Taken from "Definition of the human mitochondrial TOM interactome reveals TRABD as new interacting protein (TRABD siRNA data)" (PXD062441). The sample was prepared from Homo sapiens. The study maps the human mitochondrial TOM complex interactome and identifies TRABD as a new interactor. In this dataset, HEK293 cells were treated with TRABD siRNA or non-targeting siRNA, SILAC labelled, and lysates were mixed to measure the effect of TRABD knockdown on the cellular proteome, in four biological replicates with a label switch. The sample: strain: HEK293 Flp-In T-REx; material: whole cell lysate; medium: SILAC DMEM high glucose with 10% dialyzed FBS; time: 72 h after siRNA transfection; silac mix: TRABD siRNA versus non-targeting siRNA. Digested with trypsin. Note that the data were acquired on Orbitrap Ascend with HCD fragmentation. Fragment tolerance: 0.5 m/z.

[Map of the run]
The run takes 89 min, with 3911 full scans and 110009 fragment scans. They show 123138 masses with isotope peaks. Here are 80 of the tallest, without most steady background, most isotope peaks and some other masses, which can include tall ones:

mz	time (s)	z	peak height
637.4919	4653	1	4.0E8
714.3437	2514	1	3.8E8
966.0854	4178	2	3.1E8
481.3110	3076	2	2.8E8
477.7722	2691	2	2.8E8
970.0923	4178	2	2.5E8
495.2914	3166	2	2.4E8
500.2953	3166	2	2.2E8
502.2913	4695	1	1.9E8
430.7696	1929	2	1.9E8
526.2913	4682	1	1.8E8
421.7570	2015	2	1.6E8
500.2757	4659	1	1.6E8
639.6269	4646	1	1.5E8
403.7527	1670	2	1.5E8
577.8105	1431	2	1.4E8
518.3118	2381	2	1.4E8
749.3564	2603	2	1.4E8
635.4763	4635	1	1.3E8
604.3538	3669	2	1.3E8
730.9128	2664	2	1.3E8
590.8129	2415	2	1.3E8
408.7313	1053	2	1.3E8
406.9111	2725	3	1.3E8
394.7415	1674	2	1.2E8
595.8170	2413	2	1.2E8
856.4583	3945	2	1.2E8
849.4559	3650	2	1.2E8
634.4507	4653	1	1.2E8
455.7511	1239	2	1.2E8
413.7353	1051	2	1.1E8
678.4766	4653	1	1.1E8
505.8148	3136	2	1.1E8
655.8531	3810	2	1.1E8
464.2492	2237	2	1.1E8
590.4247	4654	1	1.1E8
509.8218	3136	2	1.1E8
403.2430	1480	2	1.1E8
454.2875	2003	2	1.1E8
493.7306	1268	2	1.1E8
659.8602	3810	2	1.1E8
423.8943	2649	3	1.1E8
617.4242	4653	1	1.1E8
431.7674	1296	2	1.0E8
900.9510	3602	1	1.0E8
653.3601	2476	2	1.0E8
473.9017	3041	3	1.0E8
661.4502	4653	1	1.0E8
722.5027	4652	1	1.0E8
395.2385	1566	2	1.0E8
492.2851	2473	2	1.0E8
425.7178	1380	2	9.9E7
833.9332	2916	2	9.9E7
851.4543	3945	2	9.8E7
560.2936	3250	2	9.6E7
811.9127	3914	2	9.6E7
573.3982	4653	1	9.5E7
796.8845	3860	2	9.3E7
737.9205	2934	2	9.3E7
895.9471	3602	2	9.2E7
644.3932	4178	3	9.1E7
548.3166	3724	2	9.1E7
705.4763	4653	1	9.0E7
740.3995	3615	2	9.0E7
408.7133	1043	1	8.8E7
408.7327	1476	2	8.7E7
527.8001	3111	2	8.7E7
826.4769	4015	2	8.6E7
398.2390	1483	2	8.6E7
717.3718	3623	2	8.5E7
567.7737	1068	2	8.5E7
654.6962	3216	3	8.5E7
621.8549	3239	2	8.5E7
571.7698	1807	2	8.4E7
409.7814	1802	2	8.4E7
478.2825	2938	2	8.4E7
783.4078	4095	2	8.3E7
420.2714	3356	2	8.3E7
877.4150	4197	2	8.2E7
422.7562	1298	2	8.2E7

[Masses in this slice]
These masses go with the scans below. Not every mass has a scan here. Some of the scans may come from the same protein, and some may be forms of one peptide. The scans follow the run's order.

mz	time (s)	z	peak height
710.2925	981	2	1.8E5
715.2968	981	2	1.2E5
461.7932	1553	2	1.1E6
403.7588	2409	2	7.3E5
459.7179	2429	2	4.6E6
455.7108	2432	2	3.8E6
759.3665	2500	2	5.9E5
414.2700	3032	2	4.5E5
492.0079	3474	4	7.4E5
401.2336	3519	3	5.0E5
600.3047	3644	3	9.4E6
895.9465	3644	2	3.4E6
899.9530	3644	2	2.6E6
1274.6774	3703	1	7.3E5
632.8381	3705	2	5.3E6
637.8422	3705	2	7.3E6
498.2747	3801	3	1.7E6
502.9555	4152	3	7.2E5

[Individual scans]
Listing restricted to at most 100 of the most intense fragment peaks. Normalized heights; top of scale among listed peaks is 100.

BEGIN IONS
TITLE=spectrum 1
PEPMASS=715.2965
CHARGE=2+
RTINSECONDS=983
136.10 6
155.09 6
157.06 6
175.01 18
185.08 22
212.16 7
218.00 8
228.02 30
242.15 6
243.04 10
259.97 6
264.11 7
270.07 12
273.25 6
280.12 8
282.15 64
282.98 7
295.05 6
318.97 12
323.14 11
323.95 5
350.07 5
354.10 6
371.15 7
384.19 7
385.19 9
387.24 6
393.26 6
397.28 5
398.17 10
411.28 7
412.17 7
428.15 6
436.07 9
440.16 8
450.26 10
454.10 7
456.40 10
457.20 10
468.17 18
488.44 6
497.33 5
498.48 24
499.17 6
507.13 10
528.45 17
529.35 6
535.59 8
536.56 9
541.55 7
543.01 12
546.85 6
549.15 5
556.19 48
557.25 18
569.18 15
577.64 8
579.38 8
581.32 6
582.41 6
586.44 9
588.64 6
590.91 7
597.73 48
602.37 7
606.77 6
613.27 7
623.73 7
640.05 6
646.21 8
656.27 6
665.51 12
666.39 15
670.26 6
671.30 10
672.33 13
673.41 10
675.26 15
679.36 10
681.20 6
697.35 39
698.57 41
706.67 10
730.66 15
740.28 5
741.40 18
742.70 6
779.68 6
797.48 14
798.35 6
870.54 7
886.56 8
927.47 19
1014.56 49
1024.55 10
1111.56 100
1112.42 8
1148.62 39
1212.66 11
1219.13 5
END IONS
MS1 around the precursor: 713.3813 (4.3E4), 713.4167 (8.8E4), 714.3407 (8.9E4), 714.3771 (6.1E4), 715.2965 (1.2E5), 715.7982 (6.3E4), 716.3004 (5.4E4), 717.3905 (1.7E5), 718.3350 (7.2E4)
What it could be: {"GC(cam)TPSGEGADSEPR(+10)": "almost certain"}
Source protein: G-patch domain and KOW motifs-containing protein (GPKOW, Q92917)
Matched peaks: 185.08: y1; 282.15: y2; 411.28: y3; 498.48: y4; 613.27: y5; 741.40: y7; 870.54: y8; 436.07: y8^2; 927.47: y9; 1014.56: y10; 1111.56: y11; 556.19: y11^2; 1212.66: y12; 218.00: b2; 318.97: b3; 1148.62: b12; 393.26: y3-18; 666.39: y6-18; 398.17: b4-18; 671.30: b7-18; 706.67: p-18^2; 1112.42: y11+i

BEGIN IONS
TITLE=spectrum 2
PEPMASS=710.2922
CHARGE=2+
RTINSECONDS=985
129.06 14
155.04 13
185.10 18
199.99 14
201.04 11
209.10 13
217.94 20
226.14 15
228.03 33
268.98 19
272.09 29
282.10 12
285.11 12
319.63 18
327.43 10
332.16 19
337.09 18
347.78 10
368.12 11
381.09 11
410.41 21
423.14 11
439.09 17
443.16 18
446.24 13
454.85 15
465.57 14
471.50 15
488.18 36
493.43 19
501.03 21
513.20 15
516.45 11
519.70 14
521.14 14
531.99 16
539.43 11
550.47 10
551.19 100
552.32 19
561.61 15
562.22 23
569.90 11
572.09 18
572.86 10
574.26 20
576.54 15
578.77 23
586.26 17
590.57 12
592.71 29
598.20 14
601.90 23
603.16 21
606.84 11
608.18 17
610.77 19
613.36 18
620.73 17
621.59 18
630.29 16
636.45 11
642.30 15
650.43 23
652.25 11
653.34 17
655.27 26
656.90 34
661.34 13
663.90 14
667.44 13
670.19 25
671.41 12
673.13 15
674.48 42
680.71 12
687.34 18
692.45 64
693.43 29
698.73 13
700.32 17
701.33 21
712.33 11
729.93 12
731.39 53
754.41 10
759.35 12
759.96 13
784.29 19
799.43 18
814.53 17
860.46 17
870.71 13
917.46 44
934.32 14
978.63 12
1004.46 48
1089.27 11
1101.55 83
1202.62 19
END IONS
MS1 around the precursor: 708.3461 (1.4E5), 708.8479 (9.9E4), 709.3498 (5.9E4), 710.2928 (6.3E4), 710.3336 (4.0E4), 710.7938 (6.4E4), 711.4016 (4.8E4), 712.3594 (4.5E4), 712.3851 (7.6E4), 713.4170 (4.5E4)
Compared with scan 1, the neutral mass is about 10.01 Da lighter. Shared peaks include that scan's b2. Moved by the same mass: scan 1's y2 to 272.09, y4 to 488.18, y5 to 603.16, y7 to 731.39, y8 to 860.46.
What it could be: {"GC(cam)TPSGEGADSEPR": "almost certain"}
Source protein: G-patch domain and KOW motifs-containing protein (GPKOW, Q92917)
Matched peaks: 272.09: y2; 488.18: y4; 603.16: y5; 674.48: y6; 731.39: y7; 860.46: y8; 917.46: y9; 1004.46: y10; 1101.55: y11; 551.19: y11^2; 1202.62: y12; 601.90: y12^2; 217.94: b2; 199.99: b2-18; 799.43: b9-18; 701.33: p-18^2

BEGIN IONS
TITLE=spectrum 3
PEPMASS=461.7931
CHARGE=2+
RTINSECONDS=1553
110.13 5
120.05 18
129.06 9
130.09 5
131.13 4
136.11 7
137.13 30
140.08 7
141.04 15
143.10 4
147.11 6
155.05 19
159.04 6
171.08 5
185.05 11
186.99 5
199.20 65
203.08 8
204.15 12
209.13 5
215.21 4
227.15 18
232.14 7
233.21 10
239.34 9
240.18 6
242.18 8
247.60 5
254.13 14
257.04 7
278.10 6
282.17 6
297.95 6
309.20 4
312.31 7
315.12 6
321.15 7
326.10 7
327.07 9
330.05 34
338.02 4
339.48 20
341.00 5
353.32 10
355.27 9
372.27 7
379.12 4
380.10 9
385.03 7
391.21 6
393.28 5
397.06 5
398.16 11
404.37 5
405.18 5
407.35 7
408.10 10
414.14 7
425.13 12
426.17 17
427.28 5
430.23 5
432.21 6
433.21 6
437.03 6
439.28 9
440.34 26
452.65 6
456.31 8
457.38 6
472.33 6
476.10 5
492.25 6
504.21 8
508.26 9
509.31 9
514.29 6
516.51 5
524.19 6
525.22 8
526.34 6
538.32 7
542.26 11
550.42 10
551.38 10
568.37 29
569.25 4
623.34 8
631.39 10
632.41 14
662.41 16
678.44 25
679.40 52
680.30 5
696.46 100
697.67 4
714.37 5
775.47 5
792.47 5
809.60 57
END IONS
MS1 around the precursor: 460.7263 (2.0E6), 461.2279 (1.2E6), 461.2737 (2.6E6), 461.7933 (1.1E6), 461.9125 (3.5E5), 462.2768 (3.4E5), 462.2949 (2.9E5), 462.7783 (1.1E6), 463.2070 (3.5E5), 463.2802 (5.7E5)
What it could be: {"ILQQSVVK(+8)": "almost certain"}
Source protein: Phosducin-like protein 3 (PDCL3, Q9H2J4)
Matched peaks: 155.05: y1; 254.13: y2; 353.32: y3; 440.34: y4; 568.37: y5; 696.46: y6; 809.60: y7; 227.15: b2; 355.27: b3; 137.13: y1-18; 550.42: y5-18; 678.44: y6-18; 679.40: y6-17; 792.47: y7-17; 209.13: b2-18; 199.20: a2; 569.25: y5+i; 680.30: y6-17+i

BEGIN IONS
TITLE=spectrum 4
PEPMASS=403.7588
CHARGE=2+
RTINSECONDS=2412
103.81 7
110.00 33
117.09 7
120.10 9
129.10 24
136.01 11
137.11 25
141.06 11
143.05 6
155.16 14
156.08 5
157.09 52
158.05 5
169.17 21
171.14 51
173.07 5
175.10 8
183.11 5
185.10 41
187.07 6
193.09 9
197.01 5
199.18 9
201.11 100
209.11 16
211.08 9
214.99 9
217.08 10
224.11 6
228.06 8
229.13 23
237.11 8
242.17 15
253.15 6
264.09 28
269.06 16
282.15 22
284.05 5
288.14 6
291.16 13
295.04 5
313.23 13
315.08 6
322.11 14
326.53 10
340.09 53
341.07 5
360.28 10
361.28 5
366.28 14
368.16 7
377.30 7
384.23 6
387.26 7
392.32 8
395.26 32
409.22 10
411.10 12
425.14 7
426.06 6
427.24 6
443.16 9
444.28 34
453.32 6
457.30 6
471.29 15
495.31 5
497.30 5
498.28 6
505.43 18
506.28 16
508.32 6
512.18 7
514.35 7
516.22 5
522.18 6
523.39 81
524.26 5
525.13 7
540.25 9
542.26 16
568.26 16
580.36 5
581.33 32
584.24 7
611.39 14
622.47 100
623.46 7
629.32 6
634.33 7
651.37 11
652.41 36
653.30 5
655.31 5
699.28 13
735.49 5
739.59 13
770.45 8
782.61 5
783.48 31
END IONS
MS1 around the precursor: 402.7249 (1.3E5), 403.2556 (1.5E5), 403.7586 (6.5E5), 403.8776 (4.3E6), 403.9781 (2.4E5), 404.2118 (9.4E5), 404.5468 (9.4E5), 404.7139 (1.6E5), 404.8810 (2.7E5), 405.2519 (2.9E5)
What it could be: {"ALVQLPR(+10)": "almost certain"}
Source protein: G-patch domain and KOW motifs-containing protein (GPKOW, Q92917) (or a close relative)
Matched peaks: 282.15: y2; 523.39: y4; 622.47: y5; 735.49: y6; 377.30: y3-18; 508.32: b5-17; 157.09: a2; 384.23: a4; 497.30: a5; 185.10: y1 or b2; 524.26: y4+i; 623.46: y5+i

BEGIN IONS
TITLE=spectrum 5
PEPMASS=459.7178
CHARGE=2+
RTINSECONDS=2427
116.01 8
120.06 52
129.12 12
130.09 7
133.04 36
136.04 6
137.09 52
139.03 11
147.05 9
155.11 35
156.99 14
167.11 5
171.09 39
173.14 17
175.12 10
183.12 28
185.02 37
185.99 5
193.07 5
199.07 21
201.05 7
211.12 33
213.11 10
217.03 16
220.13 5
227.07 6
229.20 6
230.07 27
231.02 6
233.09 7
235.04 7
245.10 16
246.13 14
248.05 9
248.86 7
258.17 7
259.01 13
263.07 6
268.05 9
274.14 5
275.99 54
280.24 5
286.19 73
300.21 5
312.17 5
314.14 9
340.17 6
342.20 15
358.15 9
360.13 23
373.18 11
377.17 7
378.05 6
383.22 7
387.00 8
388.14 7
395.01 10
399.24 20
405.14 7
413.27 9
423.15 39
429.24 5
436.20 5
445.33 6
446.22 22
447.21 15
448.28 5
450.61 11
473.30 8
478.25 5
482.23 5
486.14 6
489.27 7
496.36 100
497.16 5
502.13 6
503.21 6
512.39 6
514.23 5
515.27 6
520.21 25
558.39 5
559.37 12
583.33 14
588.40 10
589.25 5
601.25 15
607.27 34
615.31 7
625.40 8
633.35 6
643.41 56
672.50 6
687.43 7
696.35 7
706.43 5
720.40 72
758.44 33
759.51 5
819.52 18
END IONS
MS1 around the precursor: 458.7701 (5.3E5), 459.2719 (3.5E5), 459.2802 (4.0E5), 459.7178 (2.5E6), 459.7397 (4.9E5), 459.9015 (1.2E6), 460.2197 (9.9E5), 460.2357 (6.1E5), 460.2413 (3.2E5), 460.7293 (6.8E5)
What it could be: {"C(cam)DFPIMK(+8)": "almost certain"}
Source protein: Lactoylglutathione lyase (GLO1, Q04760)
Matched peaks: 155.11: y1; 286.19: y2; 399.24: y3; 496.36: y4; 643.41: y5; 758.44: y6; 275.99: b2; 423.15: b3; 520.21: b4; 633.35: b5; 137.09: y1-18; 405.14: b3-18; 502.13: b4-18; 615.31: b5-18; 133.04: a1; 248.05: a2; 450.61: p-18^2; 120.06: imm. F; 759.51: y6+i

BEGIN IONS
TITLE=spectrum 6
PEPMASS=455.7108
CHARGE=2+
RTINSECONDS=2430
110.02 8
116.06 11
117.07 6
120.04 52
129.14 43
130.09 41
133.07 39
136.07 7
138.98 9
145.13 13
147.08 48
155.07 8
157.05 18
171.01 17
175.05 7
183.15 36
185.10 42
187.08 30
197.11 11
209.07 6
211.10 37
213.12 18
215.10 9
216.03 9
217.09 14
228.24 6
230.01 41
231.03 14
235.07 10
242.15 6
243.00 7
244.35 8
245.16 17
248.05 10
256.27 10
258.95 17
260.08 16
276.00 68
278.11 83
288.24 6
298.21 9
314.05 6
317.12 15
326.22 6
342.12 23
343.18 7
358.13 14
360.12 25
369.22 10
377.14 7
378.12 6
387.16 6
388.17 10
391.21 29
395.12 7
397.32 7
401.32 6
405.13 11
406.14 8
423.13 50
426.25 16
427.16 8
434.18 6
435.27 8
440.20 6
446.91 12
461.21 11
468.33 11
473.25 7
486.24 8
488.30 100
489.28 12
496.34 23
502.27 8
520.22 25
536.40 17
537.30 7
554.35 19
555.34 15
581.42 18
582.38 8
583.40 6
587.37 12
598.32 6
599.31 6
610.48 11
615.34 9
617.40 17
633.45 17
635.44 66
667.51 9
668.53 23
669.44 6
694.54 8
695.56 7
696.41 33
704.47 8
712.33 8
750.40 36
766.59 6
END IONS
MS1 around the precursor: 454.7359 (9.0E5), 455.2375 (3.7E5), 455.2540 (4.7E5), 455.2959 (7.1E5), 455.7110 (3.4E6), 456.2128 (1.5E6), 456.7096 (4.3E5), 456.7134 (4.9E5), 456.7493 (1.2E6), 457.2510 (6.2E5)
Against scan 5, this peptide measures about 8.01 Da lighter. Recurring here: scan 5's b2, b3 and b4. Shifted by that mass: that scan's y1 to 147.08, y2 to 278.11, y3 to 391.21, y4 to 488.30, y5 to 635.44.
What it could be: {"C(cam)DFPIMK": "almost certain"}
Source protein: Lactoylglutathione lyase (GLO1, Q04760)
Matched peaks: 147.08: y1; 278.11: y2; 391.21: y3; 488.30: y4; 635.44: y5; 750.40: y6; 276.00: b2; 423.13: b3; 520.22: b4; 129.14: y1-18; 405.13: b3-18; 615.34: b5-18; 133.07: a1; 248.05: a2; 395.12: a3; 446.91: p-18^2; 120.04: imm. F; 489.28: y4+i

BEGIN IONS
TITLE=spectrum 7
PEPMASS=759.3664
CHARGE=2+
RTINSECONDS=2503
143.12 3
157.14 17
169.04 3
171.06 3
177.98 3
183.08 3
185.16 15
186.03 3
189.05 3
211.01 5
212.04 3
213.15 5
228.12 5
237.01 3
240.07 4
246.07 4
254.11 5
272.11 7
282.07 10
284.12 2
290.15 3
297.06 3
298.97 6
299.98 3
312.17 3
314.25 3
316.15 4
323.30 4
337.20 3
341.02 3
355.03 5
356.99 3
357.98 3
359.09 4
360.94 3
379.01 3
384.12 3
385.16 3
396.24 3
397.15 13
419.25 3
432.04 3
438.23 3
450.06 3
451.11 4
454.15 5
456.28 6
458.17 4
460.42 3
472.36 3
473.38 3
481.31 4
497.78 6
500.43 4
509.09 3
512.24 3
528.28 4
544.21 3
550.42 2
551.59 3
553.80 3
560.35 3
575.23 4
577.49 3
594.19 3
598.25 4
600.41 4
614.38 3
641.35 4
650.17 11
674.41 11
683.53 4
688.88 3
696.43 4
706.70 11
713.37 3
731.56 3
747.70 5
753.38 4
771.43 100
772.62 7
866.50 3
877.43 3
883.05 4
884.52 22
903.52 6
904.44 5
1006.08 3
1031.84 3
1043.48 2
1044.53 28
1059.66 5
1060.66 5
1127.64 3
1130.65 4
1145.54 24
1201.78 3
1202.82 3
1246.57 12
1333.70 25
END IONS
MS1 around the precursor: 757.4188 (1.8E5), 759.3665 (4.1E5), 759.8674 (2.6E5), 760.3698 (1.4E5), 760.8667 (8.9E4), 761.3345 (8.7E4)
What it could be: {"AISTTC(cam)IPNYPDR(+10)": "almost certain"}
Source protein: Phosducin-like protein 3 (PDCL3, Q9H2J4)
Matched peaks: 397.15: y3; 560.35: y4; 674.41: y5; 771.43: y6; 884.52: y7; 1044.53: y8; 1145.54: y9; 1246.57: y10; 272.11: b3; 753.38: y6-18; 866.50: y7-18; 1127.64: y9-18; 254.11: b3-18; 456.28: b5-18; 157.14: a2; 185.16: y1 or b2; 1333.70: y11 or b12; 772.62: y6+i

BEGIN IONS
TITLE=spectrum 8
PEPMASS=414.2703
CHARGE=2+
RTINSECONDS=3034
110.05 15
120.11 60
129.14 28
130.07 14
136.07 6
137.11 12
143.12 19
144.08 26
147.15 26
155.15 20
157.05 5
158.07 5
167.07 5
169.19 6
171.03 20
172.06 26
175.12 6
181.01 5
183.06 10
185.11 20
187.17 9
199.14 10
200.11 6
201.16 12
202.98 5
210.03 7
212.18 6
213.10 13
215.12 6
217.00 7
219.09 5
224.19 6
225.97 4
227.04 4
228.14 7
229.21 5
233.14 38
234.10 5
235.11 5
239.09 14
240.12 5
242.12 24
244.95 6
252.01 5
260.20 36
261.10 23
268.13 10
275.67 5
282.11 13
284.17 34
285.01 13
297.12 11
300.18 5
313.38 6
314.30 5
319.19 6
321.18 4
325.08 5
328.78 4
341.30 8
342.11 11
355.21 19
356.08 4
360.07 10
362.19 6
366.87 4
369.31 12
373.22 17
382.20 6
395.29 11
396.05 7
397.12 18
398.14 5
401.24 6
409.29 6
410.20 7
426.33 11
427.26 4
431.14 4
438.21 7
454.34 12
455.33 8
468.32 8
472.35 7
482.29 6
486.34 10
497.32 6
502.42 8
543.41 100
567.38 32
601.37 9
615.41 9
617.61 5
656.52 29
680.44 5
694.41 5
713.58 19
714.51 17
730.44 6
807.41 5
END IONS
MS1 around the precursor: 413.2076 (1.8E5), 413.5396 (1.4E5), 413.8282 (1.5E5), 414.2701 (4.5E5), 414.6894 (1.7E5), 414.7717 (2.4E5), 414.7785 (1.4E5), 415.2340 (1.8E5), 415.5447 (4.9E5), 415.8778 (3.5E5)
What it could be: {"(cam)-GGLGLILK": "more likely than not"}
Source protein: 26S proteasome non-ATPase regulatory subunit 10 (PSMD10, O75832), if the peptide is right
Matched peaks: 147.15: y1; 260.20: y2; 373.22: y3; 486.34: y4; 543.41: y5; 656.52: y6; 713.58: y7; 172.06: b2; 342.11: b4; 129.14: y1-18; 144.08: a2

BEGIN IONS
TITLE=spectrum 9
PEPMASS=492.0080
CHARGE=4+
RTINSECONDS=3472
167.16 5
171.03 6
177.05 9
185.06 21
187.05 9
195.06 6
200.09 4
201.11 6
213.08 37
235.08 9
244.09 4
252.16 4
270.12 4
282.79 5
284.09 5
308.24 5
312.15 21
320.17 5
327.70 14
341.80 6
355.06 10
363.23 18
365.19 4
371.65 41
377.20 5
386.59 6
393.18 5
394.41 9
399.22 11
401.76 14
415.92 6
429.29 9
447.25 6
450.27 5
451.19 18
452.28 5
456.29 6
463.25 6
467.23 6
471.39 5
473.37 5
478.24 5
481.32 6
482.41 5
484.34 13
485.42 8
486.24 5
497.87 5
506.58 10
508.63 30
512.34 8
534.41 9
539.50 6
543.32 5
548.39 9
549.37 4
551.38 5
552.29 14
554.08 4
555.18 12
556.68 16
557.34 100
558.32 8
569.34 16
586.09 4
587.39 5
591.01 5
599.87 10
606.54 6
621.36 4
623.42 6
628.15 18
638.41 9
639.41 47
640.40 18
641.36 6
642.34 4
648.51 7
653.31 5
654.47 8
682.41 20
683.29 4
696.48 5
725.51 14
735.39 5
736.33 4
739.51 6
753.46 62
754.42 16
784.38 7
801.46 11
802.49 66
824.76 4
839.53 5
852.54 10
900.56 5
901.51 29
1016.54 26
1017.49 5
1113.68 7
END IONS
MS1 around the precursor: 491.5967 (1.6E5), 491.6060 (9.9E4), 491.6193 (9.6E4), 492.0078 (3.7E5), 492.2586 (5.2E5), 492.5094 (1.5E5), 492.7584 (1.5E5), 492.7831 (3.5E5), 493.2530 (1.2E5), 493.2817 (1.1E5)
What it could be: {"GFGHIGIAVPDVYSAC(cam)K(+8)R(+10)": "almost certain"}
Source protein: Lactoylglutathione lyase (GLO1, Q04760)
Matched peaks: 185.06: y1; 481.32: y3; 552.29: y4; 639.41: y5; 802.49: y6; 401.76: y6^2; 901.51: y7; 451.19: y7^2; 1016.54: y8; 1113.68: y9; 557.34: y9^2; 399.22: b4; 512.34: b5; 569.34: b6; 682.41: b7; 753.46: b8; 167.16: y1-18; 463.25: y3-18; 534.41: y4-18; 621.36: y5-18; 548.39: y9-18^2; 187.05: b2-18; 735.39: b8-18; 177.05: a2; 484.34: a5; 852.54: b9 or y15^2; 640.40: y5+i; 683.29: b7+i; 754.42: b8+i; 1017.49: y8+i

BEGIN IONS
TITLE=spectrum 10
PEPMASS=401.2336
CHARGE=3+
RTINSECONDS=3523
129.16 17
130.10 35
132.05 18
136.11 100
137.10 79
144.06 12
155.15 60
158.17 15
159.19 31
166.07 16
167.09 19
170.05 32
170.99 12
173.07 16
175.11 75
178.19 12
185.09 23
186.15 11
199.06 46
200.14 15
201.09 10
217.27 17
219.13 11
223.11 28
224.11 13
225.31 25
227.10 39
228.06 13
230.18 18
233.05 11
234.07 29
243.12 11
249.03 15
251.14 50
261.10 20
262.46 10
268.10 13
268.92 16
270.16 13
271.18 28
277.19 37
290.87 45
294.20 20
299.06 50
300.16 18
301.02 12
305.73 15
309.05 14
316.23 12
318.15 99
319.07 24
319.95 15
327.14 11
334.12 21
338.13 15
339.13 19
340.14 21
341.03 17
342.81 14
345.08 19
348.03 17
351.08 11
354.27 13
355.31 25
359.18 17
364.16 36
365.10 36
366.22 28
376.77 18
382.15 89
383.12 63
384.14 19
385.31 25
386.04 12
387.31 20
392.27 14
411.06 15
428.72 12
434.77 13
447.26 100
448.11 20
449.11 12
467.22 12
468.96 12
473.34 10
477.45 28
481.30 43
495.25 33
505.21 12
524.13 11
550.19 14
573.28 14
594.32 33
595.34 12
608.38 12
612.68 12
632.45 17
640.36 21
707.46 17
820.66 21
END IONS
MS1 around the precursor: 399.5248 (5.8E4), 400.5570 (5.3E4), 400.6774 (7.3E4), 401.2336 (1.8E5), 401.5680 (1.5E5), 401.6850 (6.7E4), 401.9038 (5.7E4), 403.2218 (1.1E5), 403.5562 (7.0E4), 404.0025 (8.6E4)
What it could be: {"MIHILLYYK(+8)": "almost certain"}
Source protein: 26S proteasome non-ATPase regulatory subunit 10 (PSMD10, O75832)
Matched peaks: 155.15: y1; 318.15: y2; 481.30: y3; 594.32: y4; 707.46: y5; 382.15: b3; 495.25: b4; 608.38: b5; 227.10: b2-18; 364.16: b3-18; 354.27: y5^2 or a3; 136.11: imm. Y; 595.34: y4+i

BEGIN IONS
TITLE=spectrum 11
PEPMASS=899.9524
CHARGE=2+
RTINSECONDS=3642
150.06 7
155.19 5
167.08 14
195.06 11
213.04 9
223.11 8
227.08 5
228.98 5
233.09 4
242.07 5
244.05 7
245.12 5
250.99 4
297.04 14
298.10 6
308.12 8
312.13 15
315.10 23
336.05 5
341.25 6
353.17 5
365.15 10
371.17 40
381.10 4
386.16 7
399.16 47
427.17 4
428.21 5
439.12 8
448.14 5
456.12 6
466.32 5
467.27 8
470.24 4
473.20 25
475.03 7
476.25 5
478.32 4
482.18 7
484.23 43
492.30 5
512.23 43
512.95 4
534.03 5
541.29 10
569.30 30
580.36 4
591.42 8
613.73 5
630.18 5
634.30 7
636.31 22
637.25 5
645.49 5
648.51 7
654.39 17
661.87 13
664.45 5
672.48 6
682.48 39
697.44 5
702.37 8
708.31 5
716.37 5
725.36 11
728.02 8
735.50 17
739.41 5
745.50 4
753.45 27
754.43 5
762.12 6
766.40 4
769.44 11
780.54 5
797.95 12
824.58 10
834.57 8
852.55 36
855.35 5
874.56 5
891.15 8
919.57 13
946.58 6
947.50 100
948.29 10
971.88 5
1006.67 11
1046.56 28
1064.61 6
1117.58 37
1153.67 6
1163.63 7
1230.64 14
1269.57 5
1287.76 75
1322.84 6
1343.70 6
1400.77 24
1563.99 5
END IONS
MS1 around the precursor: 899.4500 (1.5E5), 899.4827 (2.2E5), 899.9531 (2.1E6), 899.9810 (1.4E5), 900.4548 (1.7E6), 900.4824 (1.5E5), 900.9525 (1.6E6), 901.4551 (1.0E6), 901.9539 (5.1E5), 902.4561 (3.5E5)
Compared with scan 9, this peptide measures about 166.11 Da lighter. The peaks in common include scan 9's b4, b5, b6, b7 and b8. Moved by the same mass: scan 9's y3 to 315.10 (y2 here), y4 to 386.16 (y3 here), y5 to 473.20 (y4 here), y6 to 636.31 (y5 here), y9 to 947.50 (y8 here).
What it could be: {"GFGHIGIAVPDVYSAC(cam)K(+8)": "almost certain"}
Source protein: Lactoylglutathione lyase (GLO1, Q04760)
Matched peaks: 155.19: y1; 315.10: y2; 386.16: y3; 473.20: y4; 636.31: y5; 947.50: y8; 1046.56: y9; 1117.58: y10; 1230.64: y11; 1287.76: y12; 1400.77: y13; 769.44: y14^2; 797.95: y15^2; 399.16: b4; 512.23: b5; 569.30: b6; 682.48: b7; 753.45: b8; 852.55: b9; 1064.61: b11; 1163.63: b12; 1269.57: y12-18; 244.05: b3-18; 381.10: b4-18; 664.45: b7-18; 834.57: b9-18; 371.17: a4; 484.23: a5; 541.29: a6; 654.39: a7; 824.58: a9; 735.50: y6 or b8-18; 891.15: p-18^2; 637.25: y5+i; 754.43: b8+i

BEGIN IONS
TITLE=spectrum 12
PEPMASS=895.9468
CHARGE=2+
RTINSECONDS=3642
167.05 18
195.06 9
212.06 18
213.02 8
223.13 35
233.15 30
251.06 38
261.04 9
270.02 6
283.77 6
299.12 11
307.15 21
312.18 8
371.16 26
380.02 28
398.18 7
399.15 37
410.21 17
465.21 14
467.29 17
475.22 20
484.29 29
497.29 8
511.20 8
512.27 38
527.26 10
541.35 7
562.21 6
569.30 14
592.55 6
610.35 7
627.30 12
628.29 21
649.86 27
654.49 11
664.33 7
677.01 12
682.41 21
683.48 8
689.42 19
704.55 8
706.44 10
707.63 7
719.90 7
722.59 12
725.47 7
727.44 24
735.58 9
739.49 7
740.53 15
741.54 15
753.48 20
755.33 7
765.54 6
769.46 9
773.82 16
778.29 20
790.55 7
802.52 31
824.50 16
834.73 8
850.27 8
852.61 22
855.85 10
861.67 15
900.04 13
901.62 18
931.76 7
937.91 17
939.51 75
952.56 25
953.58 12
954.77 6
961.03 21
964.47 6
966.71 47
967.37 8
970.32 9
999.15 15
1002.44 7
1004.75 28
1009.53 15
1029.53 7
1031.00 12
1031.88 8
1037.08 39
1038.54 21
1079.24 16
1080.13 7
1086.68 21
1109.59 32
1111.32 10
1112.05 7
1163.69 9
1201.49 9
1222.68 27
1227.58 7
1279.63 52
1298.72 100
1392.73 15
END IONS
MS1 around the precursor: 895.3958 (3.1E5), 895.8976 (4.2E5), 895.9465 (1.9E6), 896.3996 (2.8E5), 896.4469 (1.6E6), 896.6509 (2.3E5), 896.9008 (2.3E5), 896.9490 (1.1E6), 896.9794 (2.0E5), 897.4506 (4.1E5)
Against scan 11, the neutral mass is about 8.01 Da lighter. The peaks in common include that scan's b4, b5, b6, b7, b8, b9 and b12. Moved by the same mass: scan 11's y2 to 307.15, y4 to 465.21, y5 to 628.29, y8 to 939.51, y9 to 1038.54.
What it could be: {"GFGHIGIAVPDVYSAC(cam)K": "almost certain"}
Source protein: Lactoylglutathione lyase (GLO1, Q04760)
Matched peaks: 307.15: y2; 465.21: y4; 628.29: y5; 727.44: y6; 939.51: y8; 1038.54: y9; 1109.59: y10; 1222.68: y11; 1279.63: y12; 1392.73: y13; 765.54: y14^2; 399.15: b4; 512.27: b5; 569.30: b6; 682.41: b7; 753.48: b8; 852.61: b9; 1163.69: b12; 610.35: y5-18; 664.33: b7-18; 371.16: a4; 484.29: a5; 541.35: a6; 654.49: a7; 725.47: a8; 683.48: b7+i

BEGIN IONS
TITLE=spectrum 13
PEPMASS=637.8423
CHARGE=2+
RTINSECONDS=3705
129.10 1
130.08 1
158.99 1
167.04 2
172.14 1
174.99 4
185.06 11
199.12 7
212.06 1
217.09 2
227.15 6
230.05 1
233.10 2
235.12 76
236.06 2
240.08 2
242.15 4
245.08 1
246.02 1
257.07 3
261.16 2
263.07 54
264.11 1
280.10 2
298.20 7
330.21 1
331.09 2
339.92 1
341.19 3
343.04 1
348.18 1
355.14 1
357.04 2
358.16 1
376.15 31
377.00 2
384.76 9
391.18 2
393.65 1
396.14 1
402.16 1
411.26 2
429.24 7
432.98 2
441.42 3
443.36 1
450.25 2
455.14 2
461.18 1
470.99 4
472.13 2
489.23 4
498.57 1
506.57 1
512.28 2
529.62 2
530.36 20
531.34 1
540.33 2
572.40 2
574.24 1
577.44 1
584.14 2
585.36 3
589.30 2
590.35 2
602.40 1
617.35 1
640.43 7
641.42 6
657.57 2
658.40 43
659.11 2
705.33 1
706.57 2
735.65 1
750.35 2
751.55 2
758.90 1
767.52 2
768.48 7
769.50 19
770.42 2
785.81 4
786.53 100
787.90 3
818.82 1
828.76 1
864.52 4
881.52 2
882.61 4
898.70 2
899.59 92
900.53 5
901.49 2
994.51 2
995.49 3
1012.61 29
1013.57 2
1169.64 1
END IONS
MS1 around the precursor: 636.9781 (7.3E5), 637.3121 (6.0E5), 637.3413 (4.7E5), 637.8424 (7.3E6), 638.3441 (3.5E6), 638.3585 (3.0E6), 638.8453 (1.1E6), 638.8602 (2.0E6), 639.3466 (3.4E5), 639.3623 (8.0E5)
What it could be: {"DFLLQQTMLR(+10)": "almost certain"}
Source protein: Lactoylglutathione lyase (GLO1, Q04760)
Matched peaks: 185.06: y1; 298.20: y2; 429.24: y3; 530.36: y4; 658.40: y5; 786.53: y6; 899.59: y7; 1012.61: y8; 263.07: b2; 376.15: b3; 489.23: b4; 280.10: y2-18; 512.28: y4-18; 640.43: y5-18; 768.48: y6-18; 769.50: y6-17; 384.76: y6-18^2; 994.51: y8-18; 995.49: y8-17; 235.12: a2; 377.00: b3+i; 531.34: y4+i; 770.42: y6-17+i; 900.53: y7+i; 1013.57: y8+i

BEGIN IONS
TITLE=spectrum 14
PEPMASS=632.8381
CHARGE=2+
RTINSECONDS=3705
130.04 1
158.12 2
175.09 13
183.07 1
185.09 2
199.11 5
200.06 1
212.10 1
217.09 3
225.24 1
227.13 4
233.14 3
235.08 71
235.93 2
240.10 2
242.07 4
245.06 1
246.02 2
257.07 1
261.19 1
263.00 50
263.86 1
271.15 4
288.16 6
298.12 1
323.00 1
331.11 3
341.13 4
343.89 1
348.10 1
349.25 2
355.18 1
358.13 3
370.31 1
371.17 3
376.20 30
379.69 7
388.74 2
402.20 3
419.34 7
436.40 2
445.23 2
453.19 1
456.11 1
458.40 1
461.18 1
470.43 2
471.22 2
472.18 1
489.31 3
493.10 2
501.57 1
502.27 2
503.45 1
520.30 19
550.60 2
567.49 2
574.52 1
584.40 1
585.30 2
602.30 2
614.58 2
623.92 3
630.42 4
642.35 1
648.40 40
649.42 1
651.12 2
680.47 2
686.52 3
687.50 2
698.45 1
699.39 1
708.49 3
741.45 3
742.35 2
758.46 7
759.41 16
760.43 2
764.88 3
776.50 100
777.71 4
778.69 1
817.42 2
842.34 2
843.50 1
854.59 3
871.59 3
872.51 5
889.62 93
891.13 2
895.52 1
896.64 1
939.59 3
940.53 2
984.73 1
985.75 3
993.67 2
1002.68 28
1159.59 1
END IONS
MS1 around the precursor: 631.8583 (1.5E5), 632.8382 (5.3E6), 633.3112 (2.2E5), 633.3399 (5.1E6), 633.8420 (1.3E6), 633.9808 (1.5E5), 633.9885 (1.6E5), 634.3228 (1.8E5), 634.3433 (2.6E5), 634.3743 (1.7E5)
Compared with scan 13, the neutral mass is about 10.01 Da lighter. Recurring here: scan 13's b2, b3 and b4. Shifted by that mass: that scan's y1 to 175.09, y2 to 288.16, y3 to 419.34, y4 to 520.30, y5 to 648.40.
What it could be: {"DFLLQQTMLR": "almost certain"}
Source protein: Lactoylglutathione lyase (GLO1, Q04760)
Matched peaks: 175.09: y1; 288.16: y2; 419.34: y3; 520.30: y4; 648.40: y5; 776.50: y6; 889.62: y7; 1002.68: y8; 263.00: b2; 376.20: b3; 489.31: b4; 271.15: y2-17; 402.20: y3-17; 630.42: y5-18; 758.46: y6-18; 759.41: y6-17; 871.59: y7-18; 872.51: y7-17; 358.13: b3-18; 471.22: b4-18; 235.08: a2; 623.92: p-18^2; 649.42: y5+i; 760.43: y6-17+i

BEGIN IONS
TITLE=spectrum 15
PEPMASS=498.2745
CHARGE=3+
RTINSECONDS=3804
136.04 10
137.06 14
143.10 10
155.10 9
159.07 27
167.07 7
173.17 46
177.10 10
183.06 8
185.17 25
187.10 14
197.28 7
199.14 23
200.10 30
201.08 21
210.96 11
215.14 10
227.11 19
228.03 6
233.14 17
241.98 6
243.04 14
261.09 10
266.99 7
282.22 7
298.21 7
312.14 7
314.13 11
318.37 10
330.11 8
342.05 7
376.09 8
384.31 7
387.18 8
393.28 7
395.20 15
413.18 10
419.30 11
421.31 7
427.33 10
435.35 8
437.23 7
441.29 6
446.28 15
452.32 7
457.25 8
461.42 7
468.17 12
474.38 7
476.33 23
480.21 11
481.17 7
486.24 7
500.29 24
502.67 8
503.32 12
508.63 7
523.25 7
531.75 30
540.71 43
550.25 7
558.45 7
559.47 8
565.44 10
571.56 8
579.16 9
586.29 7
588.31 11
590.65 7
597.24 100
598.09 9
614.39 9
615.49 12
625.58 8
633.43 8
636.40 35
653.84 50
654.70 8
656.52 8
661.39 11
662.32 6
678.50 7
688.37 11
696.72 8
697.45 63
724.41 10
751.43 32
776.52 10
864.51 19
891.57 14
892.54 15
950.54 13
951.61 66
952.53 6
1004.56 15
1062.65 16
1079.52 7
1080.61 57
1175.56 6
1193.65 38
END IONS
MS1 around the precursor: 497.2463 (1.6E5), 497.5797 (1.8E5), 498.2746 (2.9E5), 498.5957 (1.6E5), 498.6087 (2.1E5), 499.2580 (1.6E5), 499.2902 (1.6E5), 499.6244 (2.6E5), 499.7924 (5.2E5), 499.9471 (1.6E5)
What it could be: {"VSILESLDK(+8)WER(+10)": "almost certain"}
Source protein: cAMP-dependent protein kinase type I-alpha regulatory subunit (PRKAR1A, P10644)
Matched peaks: 185.17: y1; 314.13: y2; 500.29: y3; 636.40: y4; 751.43: y5; 864.51: y6; 951.61: y7; 476.33: y7^2; 1080.61: y8; 540.71: y8^2; 1193.65: y9; 597.24: y9^2; 653.84: y10^2; 697.45: y11^2; 187.10: b2; 413.18: b4; 282.22: b3-18; 159.07: imm. W; 952.53: y7+i

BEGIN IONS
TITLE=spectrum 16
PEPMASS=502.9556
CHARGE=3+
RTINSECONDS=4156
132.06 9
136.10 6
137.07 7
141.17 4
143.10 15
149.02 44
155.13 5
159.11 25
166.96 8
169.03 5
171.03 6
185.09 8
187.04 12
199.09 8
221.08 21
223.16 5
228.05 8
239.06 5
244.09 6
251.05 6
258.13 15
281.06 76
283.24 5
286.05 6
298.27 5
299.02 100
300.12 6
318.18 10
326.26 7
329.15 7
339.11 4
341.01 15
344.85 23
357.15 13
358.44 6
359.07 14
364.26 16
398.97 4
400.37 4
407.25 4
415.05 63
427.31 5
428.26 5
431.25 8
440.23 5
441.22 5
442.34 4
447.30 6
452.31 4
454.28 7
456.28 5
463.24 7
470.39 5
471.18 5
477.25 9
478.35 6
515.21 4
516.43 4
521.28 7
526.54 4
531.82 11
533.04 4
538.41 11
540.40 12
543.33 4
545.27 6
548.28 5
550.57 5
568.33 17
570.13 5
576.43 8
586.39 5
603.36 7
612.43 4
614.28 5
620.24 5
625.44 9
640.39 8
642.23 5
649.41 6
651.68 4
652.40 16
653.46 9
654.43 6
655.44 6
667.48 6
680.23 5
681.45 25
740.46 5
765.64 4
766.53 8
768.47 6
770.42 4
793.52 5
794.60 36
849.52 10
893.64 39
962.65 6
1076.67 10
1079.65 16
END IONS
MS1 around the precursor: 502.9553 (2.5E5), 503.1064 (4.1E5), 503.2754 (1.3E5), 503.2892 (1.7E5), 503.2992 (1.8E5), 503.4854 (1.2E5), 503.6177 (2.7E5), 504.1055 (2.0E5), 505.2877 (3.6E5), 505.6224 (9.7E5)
What it could be: {"AGEGLWVILHLYK(+8)": "almost certain"}
Source protein: Phosducin-like protein 3 (PDCL3, Q9H2J4)
Matched peaks: 155.13: y1; 318.18: y2; 431.25: y3; 568.33: y4; 681.45: y5; 794.60: y6; 893.64: y7; 447.30: y7^2; 1079.65: y8; 540.40: y8^2; 625.44: y10^2; 258.13: b3; 428.26: b5; 614.28: b6; 357.15: b7^2; 1076.67: b10; 299.02: y7^3 or b6-18^2; 136.10: imm. Y; 159.11: imm. W

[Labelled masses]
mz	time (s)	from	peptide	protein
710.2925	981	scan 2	GC(cam)TPSGEGADSEPR	GPKOW
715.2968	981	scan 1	GC(cam)TPSGEGADSEPR(+10)	GPKOW
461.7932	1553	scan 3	ILQQSVVK(+8)	PDCL3
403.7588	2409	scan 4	ALVQLPR(+10)	GPKOW (or a close relative)
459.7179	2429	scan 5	C(cam)DFPIMK(+8)	GLO1
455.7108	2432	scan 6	C(cam)DFPIMK	GLO1
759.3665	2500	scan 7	AISTTC(cam)IPNYPDR(+10)	PDCL3
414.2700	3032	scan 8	(cam)-GGLGLILK (uncertain)	PSMD10, if the peptide is right
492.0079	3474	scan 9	GFGHIGIAVPDVYSAC(cam)K(+8)R(+10)	GLO1
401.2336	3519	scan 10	MIHILLYYK(+8)	PSMD10
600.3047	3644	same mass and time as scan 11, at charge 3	GFGHIGIAVPDVYSAC(cam)K(+8)	GLO1
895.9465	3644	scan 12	GFGHIGIAVPDVYSAC(cam)K	GLO1
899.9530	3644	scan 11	GFGHIGIAVPDVYSAC(cam)K(+8)	GLO1
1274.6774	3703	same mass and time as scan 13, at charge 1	DFLLQQTMLR(+10)	GLO1
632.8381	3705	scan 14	DFLLQQTMLR	GLO1
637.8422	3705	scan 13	DFLLQQTMLR(+10)	GLO1
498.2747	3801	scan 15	VSILESLDK(+8)WER(+10)	PRKAR1A
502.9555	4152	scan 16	AGEGLWVILHLYK(+8)	PDCL3

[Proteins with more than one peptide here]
- Scans 1, 2 and 4: 2 peptides of G-patch domain and KOW motifs-containing protein (GPKOW, Q92917). These scans cover residues 136-149 and 446-452 of its 476 residues. 1 of the peptides could also come from a close relative.
- Scans 3, 7 and 16: 3 peptides of Phosducin-like protein 3 (PDCL3, Q9H2J4). These scans cover residues 39-46, 109-121 and 149-161 of its 239 residues.
- Scans 5, 6, 9, 11, 12, 13 and 14: 4 peptides of Lactoylglutathione lyase (GLO1, Q04760). These scans cover residues 29-38, 61-67 and 124-141 of its 184 residues.